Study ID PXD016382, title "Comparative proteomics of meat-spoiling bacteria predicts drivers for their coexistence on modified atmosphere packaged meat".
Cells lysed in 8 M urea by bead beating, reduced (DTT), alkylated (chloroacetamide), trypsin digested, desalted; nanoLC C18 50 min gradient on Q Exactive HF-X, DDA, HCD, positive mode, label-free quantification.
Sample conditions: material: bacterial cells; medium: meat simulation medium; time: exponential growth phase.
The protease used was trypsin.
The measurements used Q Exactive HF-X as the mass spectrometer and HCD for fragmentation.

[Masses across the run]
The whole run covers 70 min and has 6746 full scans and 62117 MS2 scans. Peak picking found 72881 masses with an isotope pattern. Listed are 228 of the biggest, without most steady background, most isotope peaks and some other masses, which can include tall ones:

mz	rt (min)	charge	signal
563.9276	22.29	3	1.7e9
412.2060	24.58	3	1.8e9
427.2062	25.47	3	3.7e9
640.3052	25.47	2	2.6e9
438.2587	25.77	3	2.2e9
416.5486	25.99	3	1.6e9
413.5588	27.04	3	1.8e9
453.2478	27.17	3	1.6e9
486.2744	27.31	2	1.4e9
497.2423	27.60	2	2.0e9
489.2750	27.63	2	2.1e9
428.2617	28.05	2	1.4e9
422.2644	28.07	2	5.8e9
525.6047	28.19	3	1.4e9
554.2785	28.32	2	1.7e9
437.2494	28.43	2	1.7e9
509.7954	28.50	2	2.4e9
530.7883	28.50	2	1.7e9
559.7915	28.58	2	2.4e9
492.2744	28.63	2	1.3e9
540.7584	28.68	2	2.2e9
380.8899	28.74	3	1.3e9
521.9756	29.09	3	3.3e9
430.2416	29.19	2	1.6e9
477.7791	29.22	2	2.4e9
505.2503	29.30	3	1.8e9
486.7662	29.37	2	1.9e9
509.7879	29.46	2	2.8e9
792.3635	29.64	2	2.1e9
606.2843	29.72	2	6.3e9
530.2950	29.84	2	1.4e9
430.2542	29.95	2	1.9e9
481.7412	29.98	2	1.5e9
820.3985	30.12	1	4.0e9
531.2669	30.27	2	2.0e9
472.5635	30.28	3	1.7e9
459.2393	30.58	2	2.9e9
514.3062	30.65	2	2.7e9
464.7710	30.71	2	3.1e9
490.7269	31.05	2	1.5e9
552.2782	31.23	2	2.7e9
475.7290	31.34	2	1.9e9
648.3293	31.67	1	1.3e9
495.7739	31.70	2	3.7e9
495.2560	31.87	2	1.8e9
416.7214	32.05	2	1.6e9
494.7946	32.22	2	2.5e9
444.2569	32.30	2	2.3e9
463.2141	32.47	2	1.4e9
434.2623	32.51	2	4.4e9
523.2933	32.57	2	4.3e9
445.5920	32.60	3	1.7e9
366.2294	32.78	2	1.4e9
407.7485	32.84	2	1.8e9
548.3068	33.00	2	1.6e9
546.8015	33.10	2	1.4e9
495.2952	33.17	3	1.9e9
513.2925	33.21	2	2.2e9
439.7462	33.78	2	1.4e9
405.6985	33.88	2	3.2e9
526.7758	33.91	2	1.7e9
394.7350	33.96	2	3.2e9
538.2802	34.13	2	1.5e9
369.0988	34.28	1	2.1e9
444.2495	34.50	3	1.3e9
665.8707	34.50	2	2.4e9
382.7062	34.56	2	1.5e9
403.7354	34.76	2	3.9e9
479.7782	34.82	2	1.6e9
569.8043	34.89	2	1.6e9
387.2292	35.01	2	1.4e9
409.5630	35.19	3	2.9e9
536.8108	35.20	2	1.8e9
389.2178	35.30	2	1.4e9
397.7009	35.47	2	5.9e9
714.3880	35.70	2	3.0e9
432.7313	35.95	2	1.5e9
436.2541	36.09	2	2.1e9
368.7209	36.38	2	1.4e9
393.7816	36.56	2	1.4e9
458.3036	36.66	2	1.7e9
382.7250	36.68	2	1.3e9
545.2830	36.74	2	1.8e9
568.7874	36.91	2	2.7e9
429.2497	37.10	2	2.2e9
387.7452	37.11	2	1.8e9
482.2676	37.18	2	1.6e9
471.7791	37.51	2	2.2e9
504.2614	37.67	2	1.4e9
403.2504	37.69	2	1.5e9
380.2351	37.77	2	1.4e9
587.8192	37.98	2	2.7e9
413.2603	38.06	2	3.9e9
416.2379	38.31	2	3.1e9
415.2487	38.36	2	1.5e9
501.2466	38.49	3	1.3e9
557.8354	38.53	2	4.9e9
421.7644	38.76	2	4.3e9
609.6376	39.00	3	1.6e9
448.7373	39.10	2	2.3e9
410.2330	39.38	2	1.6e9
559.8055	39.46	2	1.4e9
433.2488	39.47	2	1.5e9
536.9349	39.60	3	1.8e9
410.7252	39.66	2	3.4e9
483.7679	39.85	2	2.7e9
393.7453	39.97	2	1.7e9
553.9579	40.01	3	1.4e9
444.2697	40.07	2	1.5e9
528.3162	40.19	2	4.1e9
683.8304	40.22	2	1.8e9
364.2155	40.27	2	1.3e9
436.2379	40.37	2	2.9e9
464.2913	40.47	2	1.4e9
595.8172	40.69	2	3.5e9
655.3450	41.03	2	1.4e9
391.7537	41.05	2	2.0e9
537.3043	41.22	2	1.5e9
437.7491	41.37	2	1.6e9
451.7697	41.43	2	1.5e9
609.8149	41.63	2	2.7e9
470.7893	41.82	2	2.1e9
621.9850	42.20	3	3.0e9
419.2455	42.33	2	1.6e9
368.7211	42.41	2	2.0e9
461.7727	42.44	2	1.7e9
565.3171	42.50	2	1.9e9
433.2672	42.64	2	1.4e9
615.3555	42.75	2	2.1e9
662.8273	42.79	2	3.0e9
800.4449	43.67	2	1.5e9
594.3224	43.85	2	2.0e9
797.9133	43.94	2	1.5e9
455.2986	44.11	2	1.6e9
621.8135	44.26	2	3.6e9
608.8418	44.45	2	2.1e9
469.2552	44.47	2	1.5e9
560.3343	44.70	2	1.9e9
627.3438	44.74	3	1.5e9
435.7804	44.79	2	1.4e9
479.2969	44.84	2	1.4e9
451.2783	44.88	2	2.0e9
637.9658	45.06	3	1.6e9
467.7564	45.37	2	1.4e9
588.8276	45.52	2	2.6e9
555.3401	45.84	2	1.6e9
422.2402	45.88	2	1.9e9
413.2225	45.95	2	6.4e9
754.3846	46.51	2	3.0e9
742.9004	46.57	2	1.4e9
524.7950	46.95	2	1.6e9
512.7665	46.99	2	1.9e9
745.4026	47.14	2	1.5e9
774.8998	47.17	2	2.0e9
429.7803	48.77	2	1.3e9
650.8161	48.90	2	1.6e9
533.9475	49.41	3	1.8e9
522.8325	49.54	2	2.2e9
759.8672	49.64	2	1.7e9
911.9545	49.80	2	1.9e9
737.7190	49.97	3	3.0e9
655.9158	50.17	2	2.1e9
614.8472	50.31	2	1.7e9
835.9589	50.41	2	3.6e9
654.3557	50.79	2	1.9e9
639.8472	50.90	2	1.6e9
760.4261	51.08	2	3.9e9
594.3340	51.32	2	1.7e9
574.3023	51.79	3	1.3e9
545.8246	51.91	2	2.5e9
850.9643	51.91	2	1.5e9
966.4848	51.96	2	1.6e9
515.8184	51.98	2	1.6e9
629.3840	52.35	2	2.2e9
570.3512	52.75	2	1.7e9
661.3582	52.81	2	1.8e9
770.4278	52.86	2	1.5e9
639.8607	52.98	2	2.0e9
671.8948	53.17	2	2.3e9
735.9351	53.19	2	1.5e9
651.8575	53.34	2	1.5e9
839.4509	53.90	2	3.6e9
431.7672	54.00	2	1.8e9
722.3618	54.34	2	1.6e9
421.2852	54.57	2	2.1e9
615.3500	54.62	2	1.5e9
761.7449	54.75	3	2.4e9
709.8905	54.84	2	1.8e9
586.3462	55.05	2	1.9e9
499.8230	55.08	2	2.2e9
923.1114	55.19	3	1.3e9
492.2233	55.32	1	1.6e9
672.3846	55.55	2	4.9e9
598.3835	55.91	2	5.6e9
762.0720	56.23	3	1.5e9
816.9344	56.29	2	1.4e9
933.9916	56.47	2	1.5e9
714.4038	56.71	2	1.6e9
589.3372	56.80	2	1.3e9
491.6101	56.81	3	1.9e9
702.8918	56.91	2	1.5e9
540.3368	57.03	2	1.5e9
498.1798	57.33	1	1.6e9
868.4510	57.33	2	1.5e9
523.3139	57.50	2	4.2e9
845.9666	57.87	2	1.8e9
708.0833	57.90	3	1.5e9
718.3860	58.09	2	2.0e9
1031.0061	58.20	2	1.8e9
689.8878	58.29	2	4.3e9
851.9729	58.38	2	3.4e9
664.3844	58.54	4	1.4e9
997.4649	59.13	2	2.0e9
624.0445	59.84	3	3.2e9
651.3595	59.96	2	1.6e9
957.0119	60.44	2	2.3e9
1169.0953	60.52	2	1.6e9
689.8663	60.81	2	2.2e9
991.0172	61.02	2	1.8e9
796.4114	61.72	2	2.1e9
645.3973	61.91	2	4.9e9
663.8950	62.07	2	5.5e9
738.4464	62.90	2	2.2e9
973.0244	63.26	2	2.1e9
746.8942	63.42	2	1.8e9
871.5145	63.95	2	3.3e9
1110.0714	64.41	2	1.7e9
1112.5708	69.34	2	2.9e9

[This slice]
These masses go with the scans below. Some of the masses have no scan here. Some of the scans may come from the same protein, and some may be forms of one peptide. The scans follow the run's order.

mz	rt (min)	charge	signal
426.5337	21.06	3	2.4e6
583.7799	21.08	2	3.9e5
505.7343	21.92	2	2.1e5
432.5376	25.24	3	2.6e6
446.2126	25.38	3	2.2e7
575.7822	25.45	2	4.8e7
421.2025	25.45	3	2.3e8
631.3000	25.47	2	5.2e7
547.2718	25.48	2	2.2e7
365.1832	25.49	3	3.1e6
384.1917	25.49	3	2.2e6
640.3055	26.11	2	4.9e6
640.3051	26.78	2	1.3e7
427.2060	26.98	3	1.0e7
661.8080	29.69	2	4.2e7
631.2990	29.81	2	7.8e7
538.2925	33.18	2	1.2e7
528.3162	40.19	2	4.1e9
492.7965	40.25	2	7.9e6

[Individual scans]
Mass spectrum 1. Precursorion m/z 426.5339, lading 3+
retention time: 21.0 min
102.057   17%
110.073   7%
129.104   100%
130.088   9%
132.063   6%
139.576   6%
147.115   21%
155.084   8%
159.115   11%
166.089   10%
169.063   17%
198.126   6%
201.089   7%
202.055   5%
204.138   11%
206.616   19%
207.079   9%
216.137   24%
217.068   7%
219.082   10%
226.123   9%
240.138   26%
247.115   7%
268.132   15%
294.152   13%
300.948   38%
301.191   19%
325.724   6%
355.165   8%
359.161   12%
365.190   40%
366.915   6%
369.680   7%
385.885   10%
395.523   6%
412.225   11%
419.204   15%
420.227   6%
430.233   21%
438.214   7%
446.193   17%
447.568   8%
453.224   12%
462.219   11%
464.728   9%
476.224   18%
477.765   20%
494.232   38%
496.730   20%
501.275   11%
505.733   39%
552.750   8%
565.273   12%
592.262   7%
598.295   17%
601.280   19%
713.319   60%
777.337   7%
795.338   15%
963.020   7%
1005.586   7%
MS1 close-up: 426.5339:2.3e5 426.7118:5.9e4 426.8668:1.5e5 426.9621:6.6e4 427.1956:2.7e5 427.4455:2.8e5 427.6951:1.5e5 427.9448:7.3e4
Proposed peptides:
  [Glu->pyro-Glu]-EGVSKDDAEAM[Oxidation]K (75%)
Ion assignments: y1 147.115, y2 294.152, y3 365.190, y4 494.232, y5 565.273, y8 2+ 462.219, y9 2+ 505.733, b2 169.063, b3 268.132, b4 355.165, b6 598.295, b7 713.319, y1-H2O 129.104, y1-NH3 130.088, y3-CH4SO 301.191, y4-CH4SO 430.233, y4-H2O 476.224, y5-CH4SO 501.275, y9-H2O 2+ 496.730, a3 240.138, internal-KDD 359.161, internal-SKDD 446.193, imm(E) 102.057

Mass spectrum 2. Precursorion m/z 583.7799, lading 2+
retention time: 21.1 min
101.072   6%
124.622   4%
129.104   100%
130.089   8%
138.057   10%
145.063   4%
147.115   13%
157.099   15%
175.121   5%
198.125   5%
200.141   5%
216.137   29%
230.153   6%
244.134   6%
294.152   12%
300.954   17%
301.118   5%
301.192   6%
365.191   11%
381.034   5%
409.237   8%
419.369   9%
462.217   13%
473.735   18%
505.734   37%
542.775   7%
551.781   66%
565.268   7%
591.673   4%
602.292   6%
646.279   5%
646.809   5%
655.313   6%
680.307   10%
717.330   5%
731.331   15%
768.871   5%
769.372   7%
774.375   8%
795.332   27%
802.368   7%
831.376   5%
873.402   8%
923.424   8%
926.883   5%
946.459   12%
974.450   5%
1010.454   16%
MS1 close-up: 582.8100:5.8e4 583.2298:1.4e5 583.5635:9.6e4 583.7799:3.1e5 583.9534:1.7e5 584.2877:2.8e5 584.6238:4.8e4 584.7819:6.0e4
Proposed peptides:
  GVSKDDAEAM[Oxidation]K (99%)
Ion assignments: y1 147.115, y2 294.152, y3 365.191, y5 565.268, y6 680.307, y7 795.332, y8 923.424, y8 2+ 462.217, y9 1010.454, y9 2+ 505.734, b2 157.099, b3 244.134, b6 602.292, b8 802.368, b9 873.402, y1-NH3 130.089, y2-CH4SO 230.153, y3-CH4SO 301.192, y7-CH4SO 731.331, y9-CH4SO 946.459, y9-CH4SO 2+ 473.735, b7-H2O 655.313, a2 129.104, a3 216.137, a8 774.375, prec-CH4SO 2+ 551.781

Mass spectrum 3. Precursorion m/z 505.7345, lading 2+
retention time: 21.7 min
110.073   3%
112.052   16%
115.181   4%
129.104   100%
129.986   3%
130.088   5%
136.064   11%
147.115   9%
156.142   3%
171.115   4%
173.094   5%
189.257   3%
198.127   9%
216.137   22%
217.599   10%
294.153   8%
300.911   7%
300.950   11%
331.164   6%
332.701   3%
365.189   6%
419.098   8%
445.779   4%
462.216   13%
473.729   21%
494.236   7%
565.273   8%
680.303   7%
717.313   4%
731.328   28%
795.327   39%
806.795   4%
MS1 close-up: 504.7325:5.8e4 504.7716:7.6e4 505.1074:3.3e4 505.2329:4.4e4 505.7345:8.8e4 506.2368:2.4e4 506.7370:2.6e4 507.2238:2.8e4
Against scan 2, this peptide measures about 156.09 Da lighter. Shared peaks include scan 2's y1, y2, y3, y5, y6, y7 and y8 2+. Shifted by that mass: that scan's b9 to 717.313 (b7 here).
Proposed peptides:
  SKDDAEAM[Oxidation]K (99%)
Ion assignments: y1 147.115, y2 294.153, y3 365.189, y4 494.236, y5 565.273, y6 680.303, y7 795.327, y8 2+ 462.216, b2 216.137, b3 331.164, b7 717.313, y1-H2O 129.104, y1-NH3 130.088, y7-CH4SO 731.328, b2-H2O 198.127

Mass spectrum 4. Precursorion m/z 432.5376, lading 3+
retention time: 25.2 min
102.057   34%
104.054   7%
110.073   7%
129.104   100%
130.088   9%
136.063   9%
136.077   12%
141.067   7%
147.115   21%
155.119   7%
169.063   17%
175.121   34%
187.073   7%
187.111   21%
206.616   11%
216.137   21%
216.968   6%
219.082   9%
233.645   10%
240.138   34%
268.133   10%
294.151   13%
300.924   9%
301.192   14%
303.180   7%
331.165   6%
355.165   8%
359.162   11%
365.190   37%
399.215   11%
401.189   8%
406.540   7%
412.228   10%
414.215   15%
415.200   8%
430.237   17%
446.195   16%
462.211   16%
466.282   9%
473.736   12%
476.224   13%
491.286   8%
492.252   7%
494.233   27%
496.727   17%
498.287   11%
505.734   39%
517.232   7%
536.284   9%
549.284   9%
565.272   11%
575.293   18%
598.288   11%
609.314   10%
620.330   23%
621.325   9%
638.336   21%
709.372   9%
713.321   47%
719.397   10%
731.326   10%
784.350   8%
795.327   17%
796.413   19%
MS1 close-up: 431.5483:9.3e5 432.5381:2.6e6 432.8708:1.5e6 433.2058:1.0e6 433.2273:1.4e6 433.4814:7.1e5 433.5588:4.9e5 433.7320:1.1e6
Compared with scan 2, the neutral mass is about 129.05 Da heavier. The peaks in common include scan 2's y1, y2, y3, y5, y7, y8 2+ and y9 2+. Shifted by that mass: that scan's b6 to 731.326 (b7 here).
Proposed peptides:
  EGVSKDDAEAM[Oxidation]K (99%)
Ion assignments: y1 147.115, y2 294.151, y3 365.190, y4 494.233, y5 565.272, y7 795.327, y8 2+ 462.211, y9 2+ 505.734, b2 187.073, b7 731.326, y1-H2O 129.104, y1-NH3 130.088, y3-CH4SO 301.192, y4-CH4SO 430.237, y4-H2O 476.224, y9-CH4SO 2+ 473.736, y9-H2O 2+ 496.727, b2-H2O 169.063, b3-H2O 268.133, b4-H2O 355.165, b6-H2O 598.288, b7-H2O 713.321, b8-H2O 784.350, a1 102.057, internal-SKD 331.165, internal-KDD 359.162, internal-SKDD 446.195, imm(M) 104.054

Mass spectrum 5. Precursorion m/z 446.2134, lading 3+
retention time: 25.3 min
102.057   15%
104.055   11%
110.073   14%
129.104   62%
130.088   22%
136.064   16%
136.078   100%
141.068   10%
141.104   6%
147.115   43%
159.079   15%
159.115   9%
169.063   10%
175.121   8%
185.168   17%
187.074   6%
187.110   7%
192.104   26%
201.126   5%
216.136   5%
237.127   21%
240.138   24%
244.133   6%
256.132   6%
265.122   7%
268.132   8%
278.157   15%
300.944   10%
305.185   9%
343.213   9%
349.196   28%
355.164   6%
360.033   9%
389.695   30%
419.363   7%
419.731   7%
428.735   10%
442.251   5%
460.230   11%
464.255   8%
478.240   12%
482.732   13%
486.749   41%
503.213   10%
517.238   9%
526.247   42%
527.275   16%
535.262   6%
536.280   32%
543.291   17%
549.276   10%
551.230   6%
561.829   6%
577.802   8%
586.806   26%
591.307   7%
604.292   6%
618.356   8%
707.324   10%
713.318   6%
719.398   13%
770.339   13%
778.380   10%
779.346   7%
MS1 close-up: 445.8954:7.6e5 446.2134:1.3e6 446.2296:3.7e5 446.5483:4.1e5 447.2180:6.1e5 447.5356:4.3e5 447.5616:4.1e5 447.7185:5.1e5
Compared with scan 4, the neutral mass is about 41.03 Da heavier. Shared peaks include that scan's b2 and y1. Shifted by that mass, divided by the ion's charge: scan 4's y8 2+ to 482.732, y9 2+ to 526.247.
Proposed peptides:
  EGVSK[Carbamidomethyl]DDAEAMK (70%)
Ion assignments: y1 147.115, y2 278.157, y3 349.196, y4 478.240, y5 549.276, y8 2+ 482.732, y9 2+ 526.247, y11 2+ 604.292, b2 187.074, y1-H2O 129.104, y1-NH3 130.088, y4-H2O 460.230, y9-H2O 2+ 517.238, b2-H2O 169.063, b3-H2O 268.132, b4-H2O 355.164, b7-H2O 770.339, a1 102.057, a2 159.079, internal-GVS 244.133, internal-SK[Carbamidomethyl]DD 503.213, imm(M) 104.055

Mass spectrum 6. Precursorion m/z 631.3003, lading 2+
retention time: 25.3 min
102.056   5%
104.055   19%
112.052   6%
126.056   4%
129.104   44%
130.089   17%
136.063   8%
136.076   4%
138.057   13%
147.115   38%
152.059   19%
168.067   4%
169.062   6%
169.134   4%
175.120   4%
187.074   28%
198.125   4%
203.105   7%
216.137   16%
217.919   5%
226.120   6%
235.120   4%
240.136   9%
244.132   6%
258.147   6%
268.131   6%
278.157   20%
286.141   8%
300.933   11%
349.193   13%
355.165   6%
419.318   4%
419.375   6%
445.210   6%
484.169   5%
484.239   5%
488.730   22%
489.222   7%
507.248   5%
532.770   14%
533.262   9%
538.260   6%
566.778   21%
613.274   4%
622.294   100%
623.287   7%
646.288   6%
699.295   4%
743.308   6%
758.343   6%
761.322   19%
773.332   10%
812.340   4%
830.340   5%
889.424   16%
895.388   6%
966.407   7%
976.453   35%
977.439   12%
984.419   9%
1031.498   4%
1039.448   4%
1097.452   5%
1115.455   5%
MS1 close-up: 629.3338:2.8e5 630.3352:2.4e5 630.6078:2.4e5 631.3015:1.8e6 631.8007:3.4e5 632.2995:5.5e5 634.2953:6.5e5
Compared with scan 4, the neutral mass is about 34.00 Da lighter. Recurring here: that scan's b2 and y1. Moved by the same mass, divided by the ion's charge: scan 4's y7 to 761.322, y8 2+ to 445.210, y9 2+ to 488.730.
Proposed peptides:
  EGVSKDD[Dehydrated]AEAMK (55%)
  EGVSKDDAE[Dehydrated]AMK (25%)
  EGVSKD[Dehydrated]DAEAMK (10%)
Too few site-determining ions to place the modification firmly.
Ion assignments under the best match: y1 147.115, y2 278.157, y3 349.193, y6 646.288, y7 761.322, y8 889.424, y8 2+ 445.210, y9 976.453, y9 2+ 488.730, y10 2+ 538.260, y11 2+ 566.778, b2 187.074, b3 286.141, b10 984.419, b11 1115.455, y1-H2O 129.104, y1-NH3 130.089, y7-H2O 743.308, b2-H2O 169.062, b3-H2O 268.131, b4-H2O 355.165, b5-NH3 484.239, b9-H2O 895.388, b10-H2O 966.407, b11-H2O 1097.452, a1 102.056, a3 258.147, prec-H2O 2+ 622.294, internal-SK-H2O 198.125, internal-SK 216.137, internal-KD 244.132, imm(M) 104.055

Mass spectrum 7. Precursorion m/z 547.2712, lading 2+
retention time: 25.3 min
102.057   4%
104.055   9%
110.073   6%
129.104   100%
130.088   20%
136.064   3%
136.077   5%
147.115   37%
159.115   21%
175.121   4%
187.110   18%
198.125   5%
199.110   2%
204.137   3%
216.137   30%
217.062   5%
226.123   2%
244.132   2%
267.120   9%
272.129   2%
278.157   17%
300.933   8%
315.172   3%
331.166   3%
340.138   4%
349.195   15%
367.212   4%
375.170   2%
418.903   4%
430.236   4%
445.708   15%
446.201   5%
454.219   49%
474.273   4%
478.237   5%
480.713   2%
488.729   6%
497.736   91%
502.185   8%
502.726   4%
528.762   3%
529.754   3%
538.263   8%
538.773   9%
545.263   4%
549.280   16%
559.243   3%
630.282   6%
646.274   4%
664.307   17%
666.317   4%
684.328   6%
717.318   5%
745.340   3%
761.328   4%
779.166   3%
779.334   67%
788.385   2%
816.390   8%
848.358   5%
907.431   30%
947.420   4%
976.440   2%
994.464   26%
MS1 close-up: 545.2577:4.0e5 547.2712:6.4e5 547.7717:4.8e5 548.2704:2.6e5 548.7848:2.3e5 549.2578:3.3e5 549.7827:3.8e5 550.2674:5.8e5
Proposed peptides:
  VSKDDAEAMK (99%)
Ion assignments: y1 147.115, y2 278.157, y3 349.195, y4 478.237, y5 549.280, y6 664.307, y7 779.334, y8 907.431, y8 2+ 454.219, y9 994.464, y9 2+ 497.736, b2 187.110, b4 430.236, b5 545.263, b7 745.340, b8 816.390, b9 947.420, y1-H2O 129.104, y1-NH3 130.088, y7-H2O 761.328, y8-NH3 2+ 445.708, y9-H2O 2+ 488.729, a2 159.115, a8 788.385, prec-H2O 2+ 538.263, internal-SK-H2O 198.125, internal-SK 216.137, internal-KD 244.132, internal-AEA 272.129, internal-SKD 331.166, imm(E) 102.057, imm(M) 104.055

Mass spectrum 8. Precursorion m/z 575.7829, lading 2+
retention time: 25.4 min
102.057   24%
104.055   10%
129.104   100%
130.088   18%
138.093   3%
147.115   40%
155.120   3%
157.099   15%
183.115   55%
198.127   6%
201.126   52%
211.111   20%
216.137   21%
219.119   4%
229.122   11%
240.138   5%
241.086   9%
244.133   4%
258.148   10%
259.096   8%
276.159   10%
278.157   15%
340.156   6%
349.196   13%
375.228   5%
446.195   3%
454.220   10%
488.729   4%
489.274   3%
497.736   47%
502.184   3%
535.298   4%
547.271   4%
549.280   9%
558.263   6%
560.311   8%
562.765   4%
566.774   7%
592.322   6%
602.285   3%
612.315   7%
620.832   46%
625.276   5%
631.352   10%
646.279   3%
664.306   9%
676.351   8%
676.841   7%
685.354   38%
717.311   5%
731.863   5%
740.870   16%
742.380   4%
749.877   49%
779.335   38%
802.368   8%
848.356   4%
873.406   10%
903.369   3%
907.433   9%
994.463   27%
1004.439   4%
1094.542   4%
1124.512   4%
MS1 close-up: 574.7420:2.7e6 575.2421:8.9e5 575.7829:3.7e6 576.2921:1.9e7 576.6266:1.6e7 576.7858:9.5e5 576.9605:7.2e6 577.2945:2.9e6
Compared with scan 2, this peptide measures about 15.99 Da lighter. Recurring here: scan 2's b2, b3, b6, b8, b9 and y1. Shifted by that mass: scan 2's y2 to 278.157, y3 to 349.196, y5 to 549.280, y6 to 664.306, y7 to 779.335.
Proposed peptides:
  GVSKDDAEAMK (99%)
Ion assignments: y1 147.115, y2 278.157, y3 349.196, y5 549.280, y6 664.306, y7 779.335, y8 907.433, y8 2+ 454.220, y9 994.463, y9 2+ 497.736, y10 2+ 547.271, b2 157.099, b3 244.133, b6 602.285, b8 802.368, b9 873.406, y1-NH3 130.088, y9-H2O 2+ 488.729, a2 129.104, a3 216.137, prec-H2O 2+ 566.774, internal-SKDD 446.195, imm(E) 102.057, imm(M) 104.055

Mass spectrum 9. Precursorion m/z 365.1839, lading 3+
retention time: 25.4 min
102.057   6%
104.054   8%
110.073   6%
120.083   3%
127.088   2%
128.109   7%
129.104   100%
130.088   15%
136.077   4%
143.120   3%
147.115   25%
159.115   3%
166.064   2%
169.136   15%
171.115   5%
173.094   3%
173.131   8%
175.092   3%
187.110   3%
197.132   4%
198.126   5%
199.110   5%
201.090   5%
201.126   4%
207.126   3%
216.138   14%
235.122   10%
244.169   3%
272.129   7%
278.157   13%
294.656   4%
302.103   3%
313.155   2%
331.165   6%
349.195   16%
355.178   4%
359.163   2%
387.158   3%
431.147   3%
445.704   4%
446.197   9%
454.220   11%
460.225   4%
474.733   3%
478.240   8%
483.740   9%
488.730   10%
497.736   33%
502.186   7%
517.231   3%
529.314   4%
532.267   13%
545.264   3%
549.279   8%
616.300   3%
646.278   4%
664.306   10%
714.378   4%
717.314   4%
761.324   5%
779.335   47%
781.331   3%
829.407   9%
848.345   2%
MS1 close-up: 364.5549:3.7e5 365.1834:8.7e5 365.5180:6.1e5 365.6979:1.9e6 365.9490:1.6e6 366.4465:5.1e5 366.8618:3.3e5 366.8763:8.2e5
Same neutral mass as scan 7, in a different charge state and at about the same time. The peaks in common include scan 7's y2, y3, y4, y5, y6, y7, y8 2+ and y9 2+.
Proposed peptides:
  VSKDDAEAMK (99%)
Ion assignments: y1 147.115, y2 278.157, y3 349.195, y4 478.240, y5 549.279, y6 664.306, y7 779.335, y8 2+ 454.220, y9 2+ 497.736, b2 187.110, b5 545.264, b6 616.300, y1-H2O 129.104, y1-NH3 130.088, y4-H2O 460.225, y7-H2O 761.324, y8-NH3 2+ 445.704, y9-H2O 2+ 488.730, a2 159.115, internal-AE-CO 173.094, internal-SK-H2O 198.126, internal-AE 201.090, internal-SK 216.138, internal-AEA 272.129, internal-DDA 302.103, internal-SKD-H2O 313.155, internal-SKD 331.165, internal-KDD 359.163, internal-DAEA 387.158, internal-DDAE 431.147, internal-SKDD 446.197, imm(E) 102.057, imm(M) 104.054

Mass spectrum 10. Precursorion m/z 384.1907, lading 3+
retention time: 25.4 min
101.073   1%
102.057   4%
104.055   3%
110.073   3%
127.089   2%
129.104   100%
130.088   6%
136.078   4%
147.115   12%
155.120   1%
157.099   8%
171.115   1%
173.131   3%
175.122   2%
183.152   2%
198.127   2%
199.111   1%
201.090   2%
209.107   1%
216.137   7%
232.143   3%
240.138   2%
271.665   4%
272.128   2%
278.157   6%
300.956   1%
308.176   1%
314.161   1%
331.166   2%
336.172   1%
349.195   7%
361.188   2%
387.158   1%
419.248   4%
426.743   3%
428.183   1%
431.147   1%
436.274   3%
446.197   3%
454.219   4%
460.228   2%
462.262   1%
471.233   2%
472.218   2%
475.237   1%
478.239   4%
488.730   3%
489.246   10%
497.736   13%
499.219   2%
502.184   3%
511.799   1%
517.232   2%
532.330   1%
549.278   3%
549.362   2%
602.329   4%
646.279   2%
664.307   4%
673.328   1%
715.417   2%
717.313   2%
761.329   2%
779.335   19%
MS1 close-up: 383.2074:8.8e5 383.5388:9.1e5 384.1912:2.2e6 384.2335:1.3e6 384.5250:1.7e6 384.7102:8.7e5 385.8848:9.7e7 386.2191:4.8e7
Same neutral mass as scan 8, in a different charge state and at about the same time. The peaks in common include scan 8's y1, y2, y3, y5, y6, y7, y8 2+ and y9 2+.
Proposed peptides:
  GVSKDDAEAMK (99%)
Ion assignments: y1 147.115, y2 278.157, y3 349.195, y4 478.239, y5 549.278, y6 664.307, y7 779.335, y8 2+ 454.219, y9 2+ 497.736, b2 157.099, b7 673.328, y1-NH3 130.088, y4-H2O 460.228, y7-H2O 761.329, y9-H2O 2+ 488.730, a2 129.104, a3 216.137, internal-AE 201.090, internal-AEA 272.128, internal-SKD 331.166, internal-DAEA 387.158, internal-DDAE 431.147, internal-SKDD 446.197, imm(E) 102.057, imm(M) 104.055

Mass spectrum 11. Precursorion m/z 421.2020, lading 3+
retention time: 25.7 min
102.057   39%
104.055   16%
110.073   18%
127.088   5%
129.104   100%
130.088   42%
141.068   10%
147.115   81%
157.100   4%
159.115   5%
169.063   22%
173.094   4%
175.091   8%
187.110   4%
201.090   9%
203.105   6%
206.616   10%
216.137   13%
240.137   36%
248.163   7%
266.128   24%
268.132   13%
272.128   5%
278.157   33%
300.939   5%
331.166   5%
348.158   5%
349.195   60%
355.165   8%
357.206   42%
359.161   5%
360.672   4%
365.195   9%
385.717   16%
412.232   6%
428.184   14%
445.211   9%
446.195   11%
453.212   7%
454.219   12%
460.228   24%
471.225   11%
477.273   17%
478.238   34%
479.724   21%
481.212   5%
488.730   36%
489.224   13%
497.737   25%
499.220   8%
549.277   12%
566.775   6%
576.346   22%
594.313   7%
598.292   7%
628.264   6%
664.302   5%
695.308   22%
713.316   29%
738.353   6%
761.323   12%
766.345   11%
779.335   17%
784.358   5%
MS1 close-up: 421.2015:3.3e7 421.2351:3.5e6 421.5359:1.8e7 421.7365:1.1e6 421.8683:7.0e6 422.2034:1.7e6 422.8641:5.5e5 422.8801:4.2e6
Compared with scan 8, the neutral mass is about 111.03 Da heavier. The two peak together, so the shorter may have broken off the longer in the ion source. Shared peaks include scan 8's y1, y2, y3, y5, y6, y7 and y8 2+. Shifted by that mass: that scan's b3 to 355.165 (b4 here), b6 to 713.316 (b7 here).
Proposed peptides:
  EGVS[Dehydrated]KDDAEAMK (65%)
  EGVSKD[Dehydrated]DAEAMK (15%)
Too few site-determining ions to place the modification firmly.
Ion assignments under the best match: y1 147.115, y2 278.157, y3 349.195, y4 478.238, y5 549.277, y6 664.302, y7 779.335, y8 2+ 454.219, y9 2+ 488.730, y11 2+ 566.775, b4 355.165, b6 598.292, b7 713.316, b8 784.358, y1-H2O 129.104, y1-NH3 130.088, y4-H2O 460.228, y7-H2O 761.323, y8-H2O 2+ 445.211, y9-H2O 2+ 479.724, b2-H2O 169.063, b3-H2O 268.132, b7-H2O 695.308, b7-H2O 2+ 348.158, b8-H2O 766.345, a1 102.057, internal-GV 157.100, internal-AE-CO 173.094, internal-AE 201.090, internal-AEA 272.128, internal-KDD 359.161, internal-S[Dehydrated]KDD 428.184, imm(M) 104.055

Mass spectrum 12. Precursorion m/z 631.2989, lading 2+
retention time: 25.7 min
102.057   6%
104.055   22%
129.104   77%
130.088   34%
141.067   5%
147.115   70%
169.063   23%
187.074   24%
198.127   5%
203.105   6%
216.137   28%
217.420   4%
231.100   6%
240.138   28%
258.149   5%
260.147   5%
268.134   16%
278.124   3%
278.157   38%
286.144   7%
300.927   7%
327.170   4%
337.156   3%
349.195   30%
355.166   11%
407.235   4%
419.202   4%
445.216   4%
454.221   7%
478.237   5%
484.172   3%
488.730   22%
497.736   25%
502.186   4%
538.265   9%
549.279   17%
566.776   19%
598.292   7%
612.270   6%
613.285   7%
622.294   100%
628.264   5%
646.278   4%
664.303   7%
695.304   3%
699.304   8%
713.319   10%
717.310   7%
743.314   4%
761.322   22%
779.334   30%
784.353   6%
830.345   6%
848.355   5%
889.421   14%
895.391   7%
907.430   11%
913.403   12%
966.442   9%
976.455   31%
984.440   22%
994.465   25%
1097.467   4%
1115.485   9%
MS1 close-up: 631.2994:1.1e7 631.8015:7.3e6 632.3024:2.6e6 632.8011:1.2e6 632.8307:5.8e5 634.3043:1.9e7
Against scan 4, the neutral mass is about 34.01 Da lighter. Recurring here: that scan's b2 and y1. Moved by the same mass, divided by the ion's charge: that scan's y9 2+ to 488.730.
Proposed peptides:
  EGVS[Dehydrated]KDDAEAMK (75%)
  EGVSKD[Dehydrated]DAEAMK (15%)
Too few site-determining ions to place the modification firmly.
Ion assignments under the best match: y1 147.115, y2 278.157, y3 349.195, y4 478.237, y5 549.279, y6 664.303, y7 779.334, y8 907.430, y8 2+ 454.221, y9 976.455, y9 2+ 488.730, y10 2+ 538.265, y11 2+ 566.776, b2 187.074, b3 286.144, b4 355.166, b6 598.292, b7 713.319, b8 784.353, b9 913.403, b10 984.440, b11 1115.485, y1-H2O 129.104, y1-NH3 130.088, y2-H2O 260.147, y7-H2O 761.322, y8-H2O 889.421, y8-H2O 2+ 445.216, b2-H2O 169.063, b3-H2O 268.134, b4-H2O 337.156, b7-H2O 695.304, b9-H2O 895.391, b11-H2O 1097.467, a1 102.057, a3 258.149, a4 327.170, prec-H2O 2+ 622.294, internal-S[Dehydrated]K 198.127, imm(M) 104.055

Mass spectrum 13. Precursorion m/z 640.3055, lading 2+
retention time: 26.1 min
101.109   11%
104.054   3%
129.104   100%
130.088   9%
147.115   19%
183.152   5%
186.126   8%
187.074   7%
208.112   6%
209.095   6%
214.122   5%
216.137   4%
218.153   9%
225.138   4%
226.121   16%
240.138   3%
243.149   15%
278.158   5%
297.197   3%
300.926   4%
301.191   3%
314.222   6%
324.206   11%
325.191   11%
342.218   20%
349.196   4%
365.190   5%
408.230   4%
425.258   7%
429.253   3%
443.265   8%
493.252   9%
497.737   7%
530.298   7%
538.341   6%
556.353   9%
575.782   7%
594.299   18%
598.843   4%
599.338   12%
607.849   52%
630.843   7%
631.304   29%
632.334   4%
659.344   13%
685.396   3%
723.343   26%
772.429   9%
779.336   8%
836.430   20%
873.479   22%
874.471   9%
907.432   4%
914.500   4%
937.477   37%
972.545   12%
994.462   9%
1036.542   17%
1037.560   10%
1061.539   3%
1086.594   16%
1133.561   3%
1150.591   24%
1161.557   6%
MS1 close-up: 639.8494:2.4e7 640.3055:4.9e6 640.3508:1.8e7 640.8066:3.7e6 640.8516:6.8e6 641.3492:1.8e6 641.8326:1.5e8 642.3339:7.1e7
Relative to scan 4, the neutral mass is about 15.99 Da lighter. Shared peaks include scan 4's b2 and y1. Shifted by that mass, divided by the ion's charge: scan 4's y2 to 278.158, y3 to 349.196, y7 to 779.336, y9 2+ to 497.737.
Proposed peptides:
  EGVSKDDAEAMK (90%)
Ion assignments: y1 147.115, y2 278.158, y3 349.196, y7 779.336, y8 907.432, y9 994.462, y9 2+ 497.737, y11 2+ 575.782, b2 187.074, y1-H2O 129.104, y1-NH3 130.088, prec-H2O 2+ 631.304, imm(K) 101.109, imm(M) 104.054
Further peaks fit a co-eluting peptide: KNVTIETGAM[Oxidation]AK (2+, m/z 639.85): y2 218.153, b2 243.149, b3 342.218, y3 365.190, b4 443.265, y5 493.252, b5 556.353, y6 594.299, b6 685.396, y7 723.343, y8 836.430, y9 937.477, b10 1061.539, y11 1150.591

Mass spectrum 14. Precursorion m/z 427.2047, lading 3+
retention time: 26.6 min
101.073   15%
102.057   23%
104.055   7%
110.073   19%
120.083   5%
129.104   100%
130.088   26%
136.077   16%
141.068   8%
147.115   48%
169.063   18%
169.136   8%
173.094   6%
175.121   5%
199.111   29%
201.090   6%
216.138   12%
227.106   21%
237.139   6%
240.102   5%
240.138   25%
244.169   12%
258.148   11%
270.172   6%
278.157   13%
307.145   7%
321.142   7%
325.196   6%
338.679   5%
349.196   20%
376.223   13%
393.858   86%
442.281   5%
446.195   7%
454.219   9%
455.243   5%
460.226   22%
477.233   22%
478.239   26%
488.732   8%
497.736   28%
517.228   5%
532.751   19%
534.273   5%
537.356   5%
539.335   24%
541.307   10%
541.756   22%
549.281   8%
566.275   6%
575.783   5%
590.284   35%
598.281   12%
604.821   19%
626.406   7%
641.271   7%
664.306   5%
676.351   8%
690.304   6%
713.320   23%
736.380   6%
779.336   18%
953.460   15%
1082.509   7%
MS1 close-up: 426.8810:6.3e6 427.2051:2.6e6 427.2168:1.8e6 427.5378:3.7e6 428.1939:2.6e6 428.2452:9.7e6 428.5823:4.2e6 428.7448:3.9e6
The same neutral mass as scan 13, at another charge and at about the same time. The peaks in common include that scan's y1, y2, y3, y7, y9 2+ and y11 2+.
Proposed peptides:
  EGVSKDDAEAMK (99%)
Ion assignments: y1 147.115, y2 278.157, y3 349.196, y4 478.239, y5 549.281, y6 664.306, y7 779.336, y8 2+ 454.219, y9 2+ 497.736, y11 2+ 575.783, y1-H2O 129.104, y1-NH3 130.088, y4-H2O 460.226, y9-H2O 2+ 488.732, b2-H2O 169.063, b7-H2O 713.320, a1 102.057, a3 258.148, internal-SKDD 446.195, imm(M) 104.055
Further peaks fit a co-eluting peptide: VPEGGYHYTQK (3+, m/z 426.88): y3 376.223, y5 676.351, y8 953.460, y9 1082.509

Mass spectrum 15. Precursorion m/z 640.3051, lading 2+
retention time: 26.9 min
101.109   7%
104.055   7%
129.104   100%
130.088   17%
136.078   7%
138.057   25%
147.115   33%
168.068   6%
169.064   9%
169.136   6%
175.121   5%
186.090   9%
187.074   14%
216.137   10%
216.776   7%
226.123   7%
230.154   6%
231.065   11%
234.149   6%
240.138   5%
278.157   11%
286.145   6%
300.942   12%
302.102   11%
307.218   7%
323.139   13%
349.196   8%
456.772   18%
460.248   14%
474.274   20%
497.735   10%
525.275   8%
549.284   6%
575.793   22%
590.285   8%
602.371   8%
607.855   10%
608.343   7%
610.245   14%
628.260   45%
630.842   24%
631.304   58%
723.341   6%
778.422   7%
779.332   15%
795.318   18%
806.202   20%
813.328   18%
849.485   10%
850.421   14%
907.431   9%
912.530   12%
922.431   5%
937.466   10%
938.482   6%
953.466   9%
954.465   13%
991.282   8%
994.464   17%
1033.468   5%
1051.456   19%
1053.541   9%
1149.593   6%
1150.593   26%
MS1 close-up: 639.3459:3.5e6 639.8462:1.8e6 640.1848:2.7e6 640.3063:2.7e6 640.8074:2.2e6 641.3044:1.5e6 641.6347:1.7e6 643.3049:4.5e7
Same precursor as scan 13. The peaks in common include scan 13's b2, y1, y2, y3, y7, y8, y9 and y9 2+.
Proposed peptides:
  EGVSKDDAEAMK (99%)
Ion assignments: y1 147.115, y2 278.157, y3 349.196, y5 549.284, y7 779.332, y8 907.431, y9 994.464, y9 2+ 497.735, b2 187.074, b3 286.145, y1-H2O 129.104, y1-NH3 130.088, b2-H2O 169.064, prec-H2O 2+ 631.304, imm(K) 101.109, imm(M) 104.055

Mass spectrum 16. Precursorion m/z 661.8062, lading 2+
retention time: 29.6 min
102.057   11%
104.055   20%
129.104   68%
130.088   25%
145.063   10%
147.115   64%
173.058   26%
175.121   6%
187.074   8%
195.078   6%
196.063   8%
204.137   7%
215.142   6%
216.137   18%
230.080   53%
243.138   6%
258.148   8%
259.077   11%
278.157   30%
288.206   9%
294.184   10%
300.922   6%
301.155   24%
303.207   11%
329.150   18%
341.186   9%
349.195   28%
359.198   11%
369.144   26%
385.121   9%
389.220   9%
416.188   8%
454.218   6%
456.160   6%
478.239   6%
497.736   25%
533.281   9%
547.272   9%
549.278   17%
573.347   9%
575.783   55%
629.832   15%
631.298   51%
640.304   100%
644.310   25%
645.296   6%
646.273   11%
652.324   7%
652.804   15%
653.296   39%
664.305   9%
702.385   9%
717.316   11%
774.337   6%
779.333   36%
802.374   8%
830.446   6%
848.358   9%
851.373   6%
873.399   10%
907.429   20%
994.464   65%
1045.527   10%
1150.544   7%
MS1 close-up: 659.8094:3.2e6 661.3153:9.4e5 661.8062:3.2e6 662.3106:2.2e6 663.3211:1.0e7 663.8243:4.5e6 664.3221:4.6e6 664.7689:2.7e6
Compared with scan 13, this peptide measures about 43.00 Da heavier. The peaks in common include scan 13's y1, y2, y3, y7, y8, y9, y9 2+ and y11 2+. Shifted by that mass: that scan's b2 to 230.080.
Proposed peptides:
  [Carbamyl]-EGVSKDDAEAMK (90%)
Ion assignments: y1 147.115, y2 278.157, y3 349.195, y4 478.239, y5 549.278, y6 664.305, y7 779.333, y8 907.429, y8 2+ 454.218, y9 994.464, y9 2+ 497.736, y10 2+ 547.272, y11 2+ 575.783, b1 173.058, b2 230.080, b3 329.150, b7 774.337, y1-H2O 129.104, y1-NH3 130.088, a1 145.063, a3 301.155, prec-H2O 2+ 652.804, prec-NH3 2+ 653.296, internal-DA 187.074, internal-SK 216.137, imm(E) 102.057, imm(M) 104.055

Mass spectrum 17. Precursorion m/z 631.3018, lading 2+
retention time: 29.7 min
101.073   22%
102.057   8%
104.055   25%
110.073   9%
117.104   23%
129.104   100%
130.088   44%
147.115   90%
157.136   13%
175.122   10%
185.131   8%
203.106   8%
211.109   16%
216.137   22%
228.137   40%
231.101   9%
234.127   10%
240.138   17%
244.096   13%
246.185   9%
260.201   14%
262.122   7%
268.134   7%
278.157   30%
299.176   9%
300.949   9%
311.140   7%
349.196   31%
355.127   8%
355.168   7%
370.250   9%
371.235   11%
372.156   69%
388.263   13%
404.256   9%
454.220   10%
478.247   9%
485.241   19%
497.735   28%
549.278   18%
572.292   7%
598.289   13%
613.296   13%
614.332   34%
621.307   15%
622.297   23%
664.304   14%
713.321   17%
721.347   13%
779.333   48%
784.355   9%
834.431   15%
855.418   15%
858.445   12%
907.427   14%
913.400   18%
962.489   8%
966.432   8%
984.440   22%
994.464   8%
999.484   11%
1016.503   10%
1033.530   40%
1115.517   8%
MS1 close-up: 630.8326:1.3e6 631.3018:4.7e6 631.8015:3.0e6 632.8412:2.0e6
Against scan 14, this peptide measures about 18.00 Da lighter. Shared peaks include that scan's y1, y2, y3, y5, y6, y7, y8 2+ and y9 2+.
Proposed peptides:
  [Glu->pyro-Glu]-EGVSKDDAEAMK (70%)
Ion assignments: y1 147.115, y2 278.157, y3 349.196, y5 549.278, y6 664.304, y7 779.333, y8 907.427, y8 2+ 454.220, y9 994.464, y9 2+ 497.735, b3 268.134, b4 355.168, b6 598.289, b7 713.321, b8 784.355, b9 913.400, b10 984.440, y1-H2O 129.104, y1-NH3 130.088, b10-H2O 966.432, a3 240.138, prec-H2O 2+ 622.297, internal-SK 216.137, imm(E) 102.057, imm(M) 104.055

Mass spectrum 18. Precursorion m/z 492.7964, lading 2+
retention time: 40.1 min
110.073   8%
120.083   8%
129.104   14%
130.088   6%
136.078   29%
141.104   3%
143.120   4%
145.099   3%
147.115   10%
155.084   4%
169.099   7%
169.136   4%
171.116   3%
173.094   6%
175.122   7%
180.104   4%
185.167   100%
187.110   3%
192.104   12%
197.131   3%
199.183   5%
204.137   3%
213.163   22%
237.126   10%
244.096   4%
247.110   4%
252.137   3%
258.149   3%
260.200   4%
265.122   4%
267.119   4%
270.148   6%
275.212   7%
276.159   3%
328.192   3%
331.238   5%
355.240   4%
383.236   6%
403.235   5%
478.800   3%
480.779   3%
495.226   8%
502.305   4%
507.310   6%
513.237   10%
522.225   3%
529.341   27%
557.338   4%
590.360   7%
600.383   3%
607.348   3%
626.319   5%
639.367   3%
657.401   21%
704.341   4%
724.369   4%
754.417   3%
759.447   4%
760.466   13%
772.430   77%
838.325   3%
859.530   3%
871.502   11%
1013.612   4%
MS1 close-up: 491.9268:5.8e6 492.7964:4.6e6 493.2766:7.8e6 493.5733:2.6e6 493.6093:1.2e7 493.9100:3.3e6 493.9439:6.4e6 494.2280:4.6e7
Proposed peptides:
  LVDGAPTAIK (50%)
  LVDGAPTALK (50%)
Leucine and isoleucine cannot be told apart here.
Ion assignments under the best match: y1 147.115, y2 260.200, y3 331.238, y5 529.341, y6 600.383, y7 657.401, y8 772.430, y9 871.502, b2 213.163, b3 328.192, y1-H2O 129.104, y1-NH3 130.088, y8-H2O 754.417, a2 185.167, internal-AP-CO 141.104, internal-TA-CO 145.099, internal-TA-H2O 155.084, internal-AP 169.099, internal-TA 173.094, internal-DGA 244.096, internal-APT-H2O 252.137, internal-APT 270.148, internal-PTAI 383.236

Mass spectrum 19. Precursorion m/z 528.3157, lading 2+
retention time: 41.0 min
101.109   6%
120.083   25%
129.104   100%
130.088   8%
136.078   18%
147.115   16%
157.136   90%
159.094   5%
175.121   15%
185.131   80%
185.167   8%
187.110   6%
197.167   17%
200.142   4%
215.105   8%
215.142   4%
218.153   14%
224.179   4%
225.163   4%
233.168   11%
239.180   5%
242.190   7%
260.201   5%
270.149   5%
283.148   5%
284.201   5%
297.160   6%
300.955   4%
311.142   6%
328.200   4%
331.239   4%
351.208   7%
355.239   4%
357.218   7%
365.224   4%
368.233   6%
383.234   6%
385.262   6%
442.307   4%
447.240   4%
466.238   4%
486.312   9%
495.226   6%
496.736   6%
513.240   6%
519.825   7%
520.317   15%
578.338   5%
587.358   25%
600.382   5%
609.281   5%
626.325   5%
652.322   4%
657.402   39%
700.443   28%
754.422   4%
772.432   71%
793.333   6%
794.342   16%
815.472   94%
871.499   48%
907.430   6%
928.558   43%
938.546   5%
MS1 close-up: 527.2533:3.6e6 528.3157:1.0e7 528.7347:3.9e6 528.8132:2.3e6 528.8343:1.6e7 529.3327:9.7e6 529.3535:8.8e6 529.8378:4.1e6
Proposed peptides:
  ALVDGAPTAIK (50%)
  ALVDGAPTALK (50%)
Leucine and isoleucine cannot be told apart here.
Ion assignments under the best match: y1 147.115, y2 260.201, y3 331.239, y6 600.382, y7 657.402, y8 772.432, y9 871.499, b2 185.131, b3 284.201, y1-H2O 129.104, y1-NH3 130.088, y8-H2O 754.422, a2 157.136, internal-APT 270.149, internal-PTAI 383.234, imm(K) 101.109
Further peaks fit a co-eluting peptide: KIDLTTPIR (2+, m/z 528.84): y1 175.121, b2 242.190, b3 357.218, y3 385.262, y4 486.312, y5 587.358, y6 700.443, y7 815.472, y8 928.558

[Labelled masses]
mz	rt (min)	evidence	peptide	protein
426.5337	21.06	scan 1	[Glu->pyro-Glu]-EGVSKDDAEAM[Oxidation]K (uncertain)	rplL, if the peptide is right
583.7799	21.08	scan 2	GVSKDDAEAM[Oxidation]K	rplL
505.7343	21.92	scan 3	SKDDAEAM[Oxidation]K	rplL
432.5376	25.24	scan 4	EGVSKDDAEAM[Oxidation]K	rplL
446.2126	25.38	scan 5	EGVSK[Carbamidomethyl]DDAEAMK (uncertain)	rplL, if the peptide is right
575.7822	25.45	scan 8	GVSKDDAEAMK	rplL
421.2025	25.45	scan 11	EGVS[Dehydrated]KDDAEAMK (uncertain)	rplL, if the peptide is right
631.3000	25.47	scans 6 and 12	EGVS[Dehydrated]KDDAEAMK (site uncertain)	rplL
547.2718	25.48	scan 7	VSKDDAEAMK	rplL
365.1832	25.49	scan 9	VSKDDAEAMK	rplL
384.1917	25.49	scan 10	GVSKDDAEAMK	rplL
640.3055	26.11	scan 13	EGVSKDDAEAMK	rplL
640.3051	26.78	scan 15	EGVSKDDAEAMK	rplL
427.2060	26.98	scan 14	EGVSKDDAEAMK	rplL
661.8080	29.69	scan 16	[Carbamyl]-EGVSKDDAEAMK	rplL
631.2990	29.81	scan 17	[Glu->pyro-Glu]-EGVSKDDAEAMK (uncertain)	rplL, if the peptide is right
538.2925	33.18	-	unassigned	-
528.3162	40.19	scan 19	ALVDGAPTAIK (I or L uncertain)	rplL
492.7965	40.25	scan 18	LVDGAPTAIK (I or L uncertain)	rplL

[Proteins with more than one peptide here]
- Scans 2, 3, 4, 6, 7, 8, 9, 10, 12, 13, 14, 15, 16, 18 and 19: 6 peptides of Large ribosomal subunit protein bL12 (rplL, A0A2R7ZU75). These scans cover residues 86-108 of its 121 residues. Scans 1, 5, 11 and 17 may belong here too.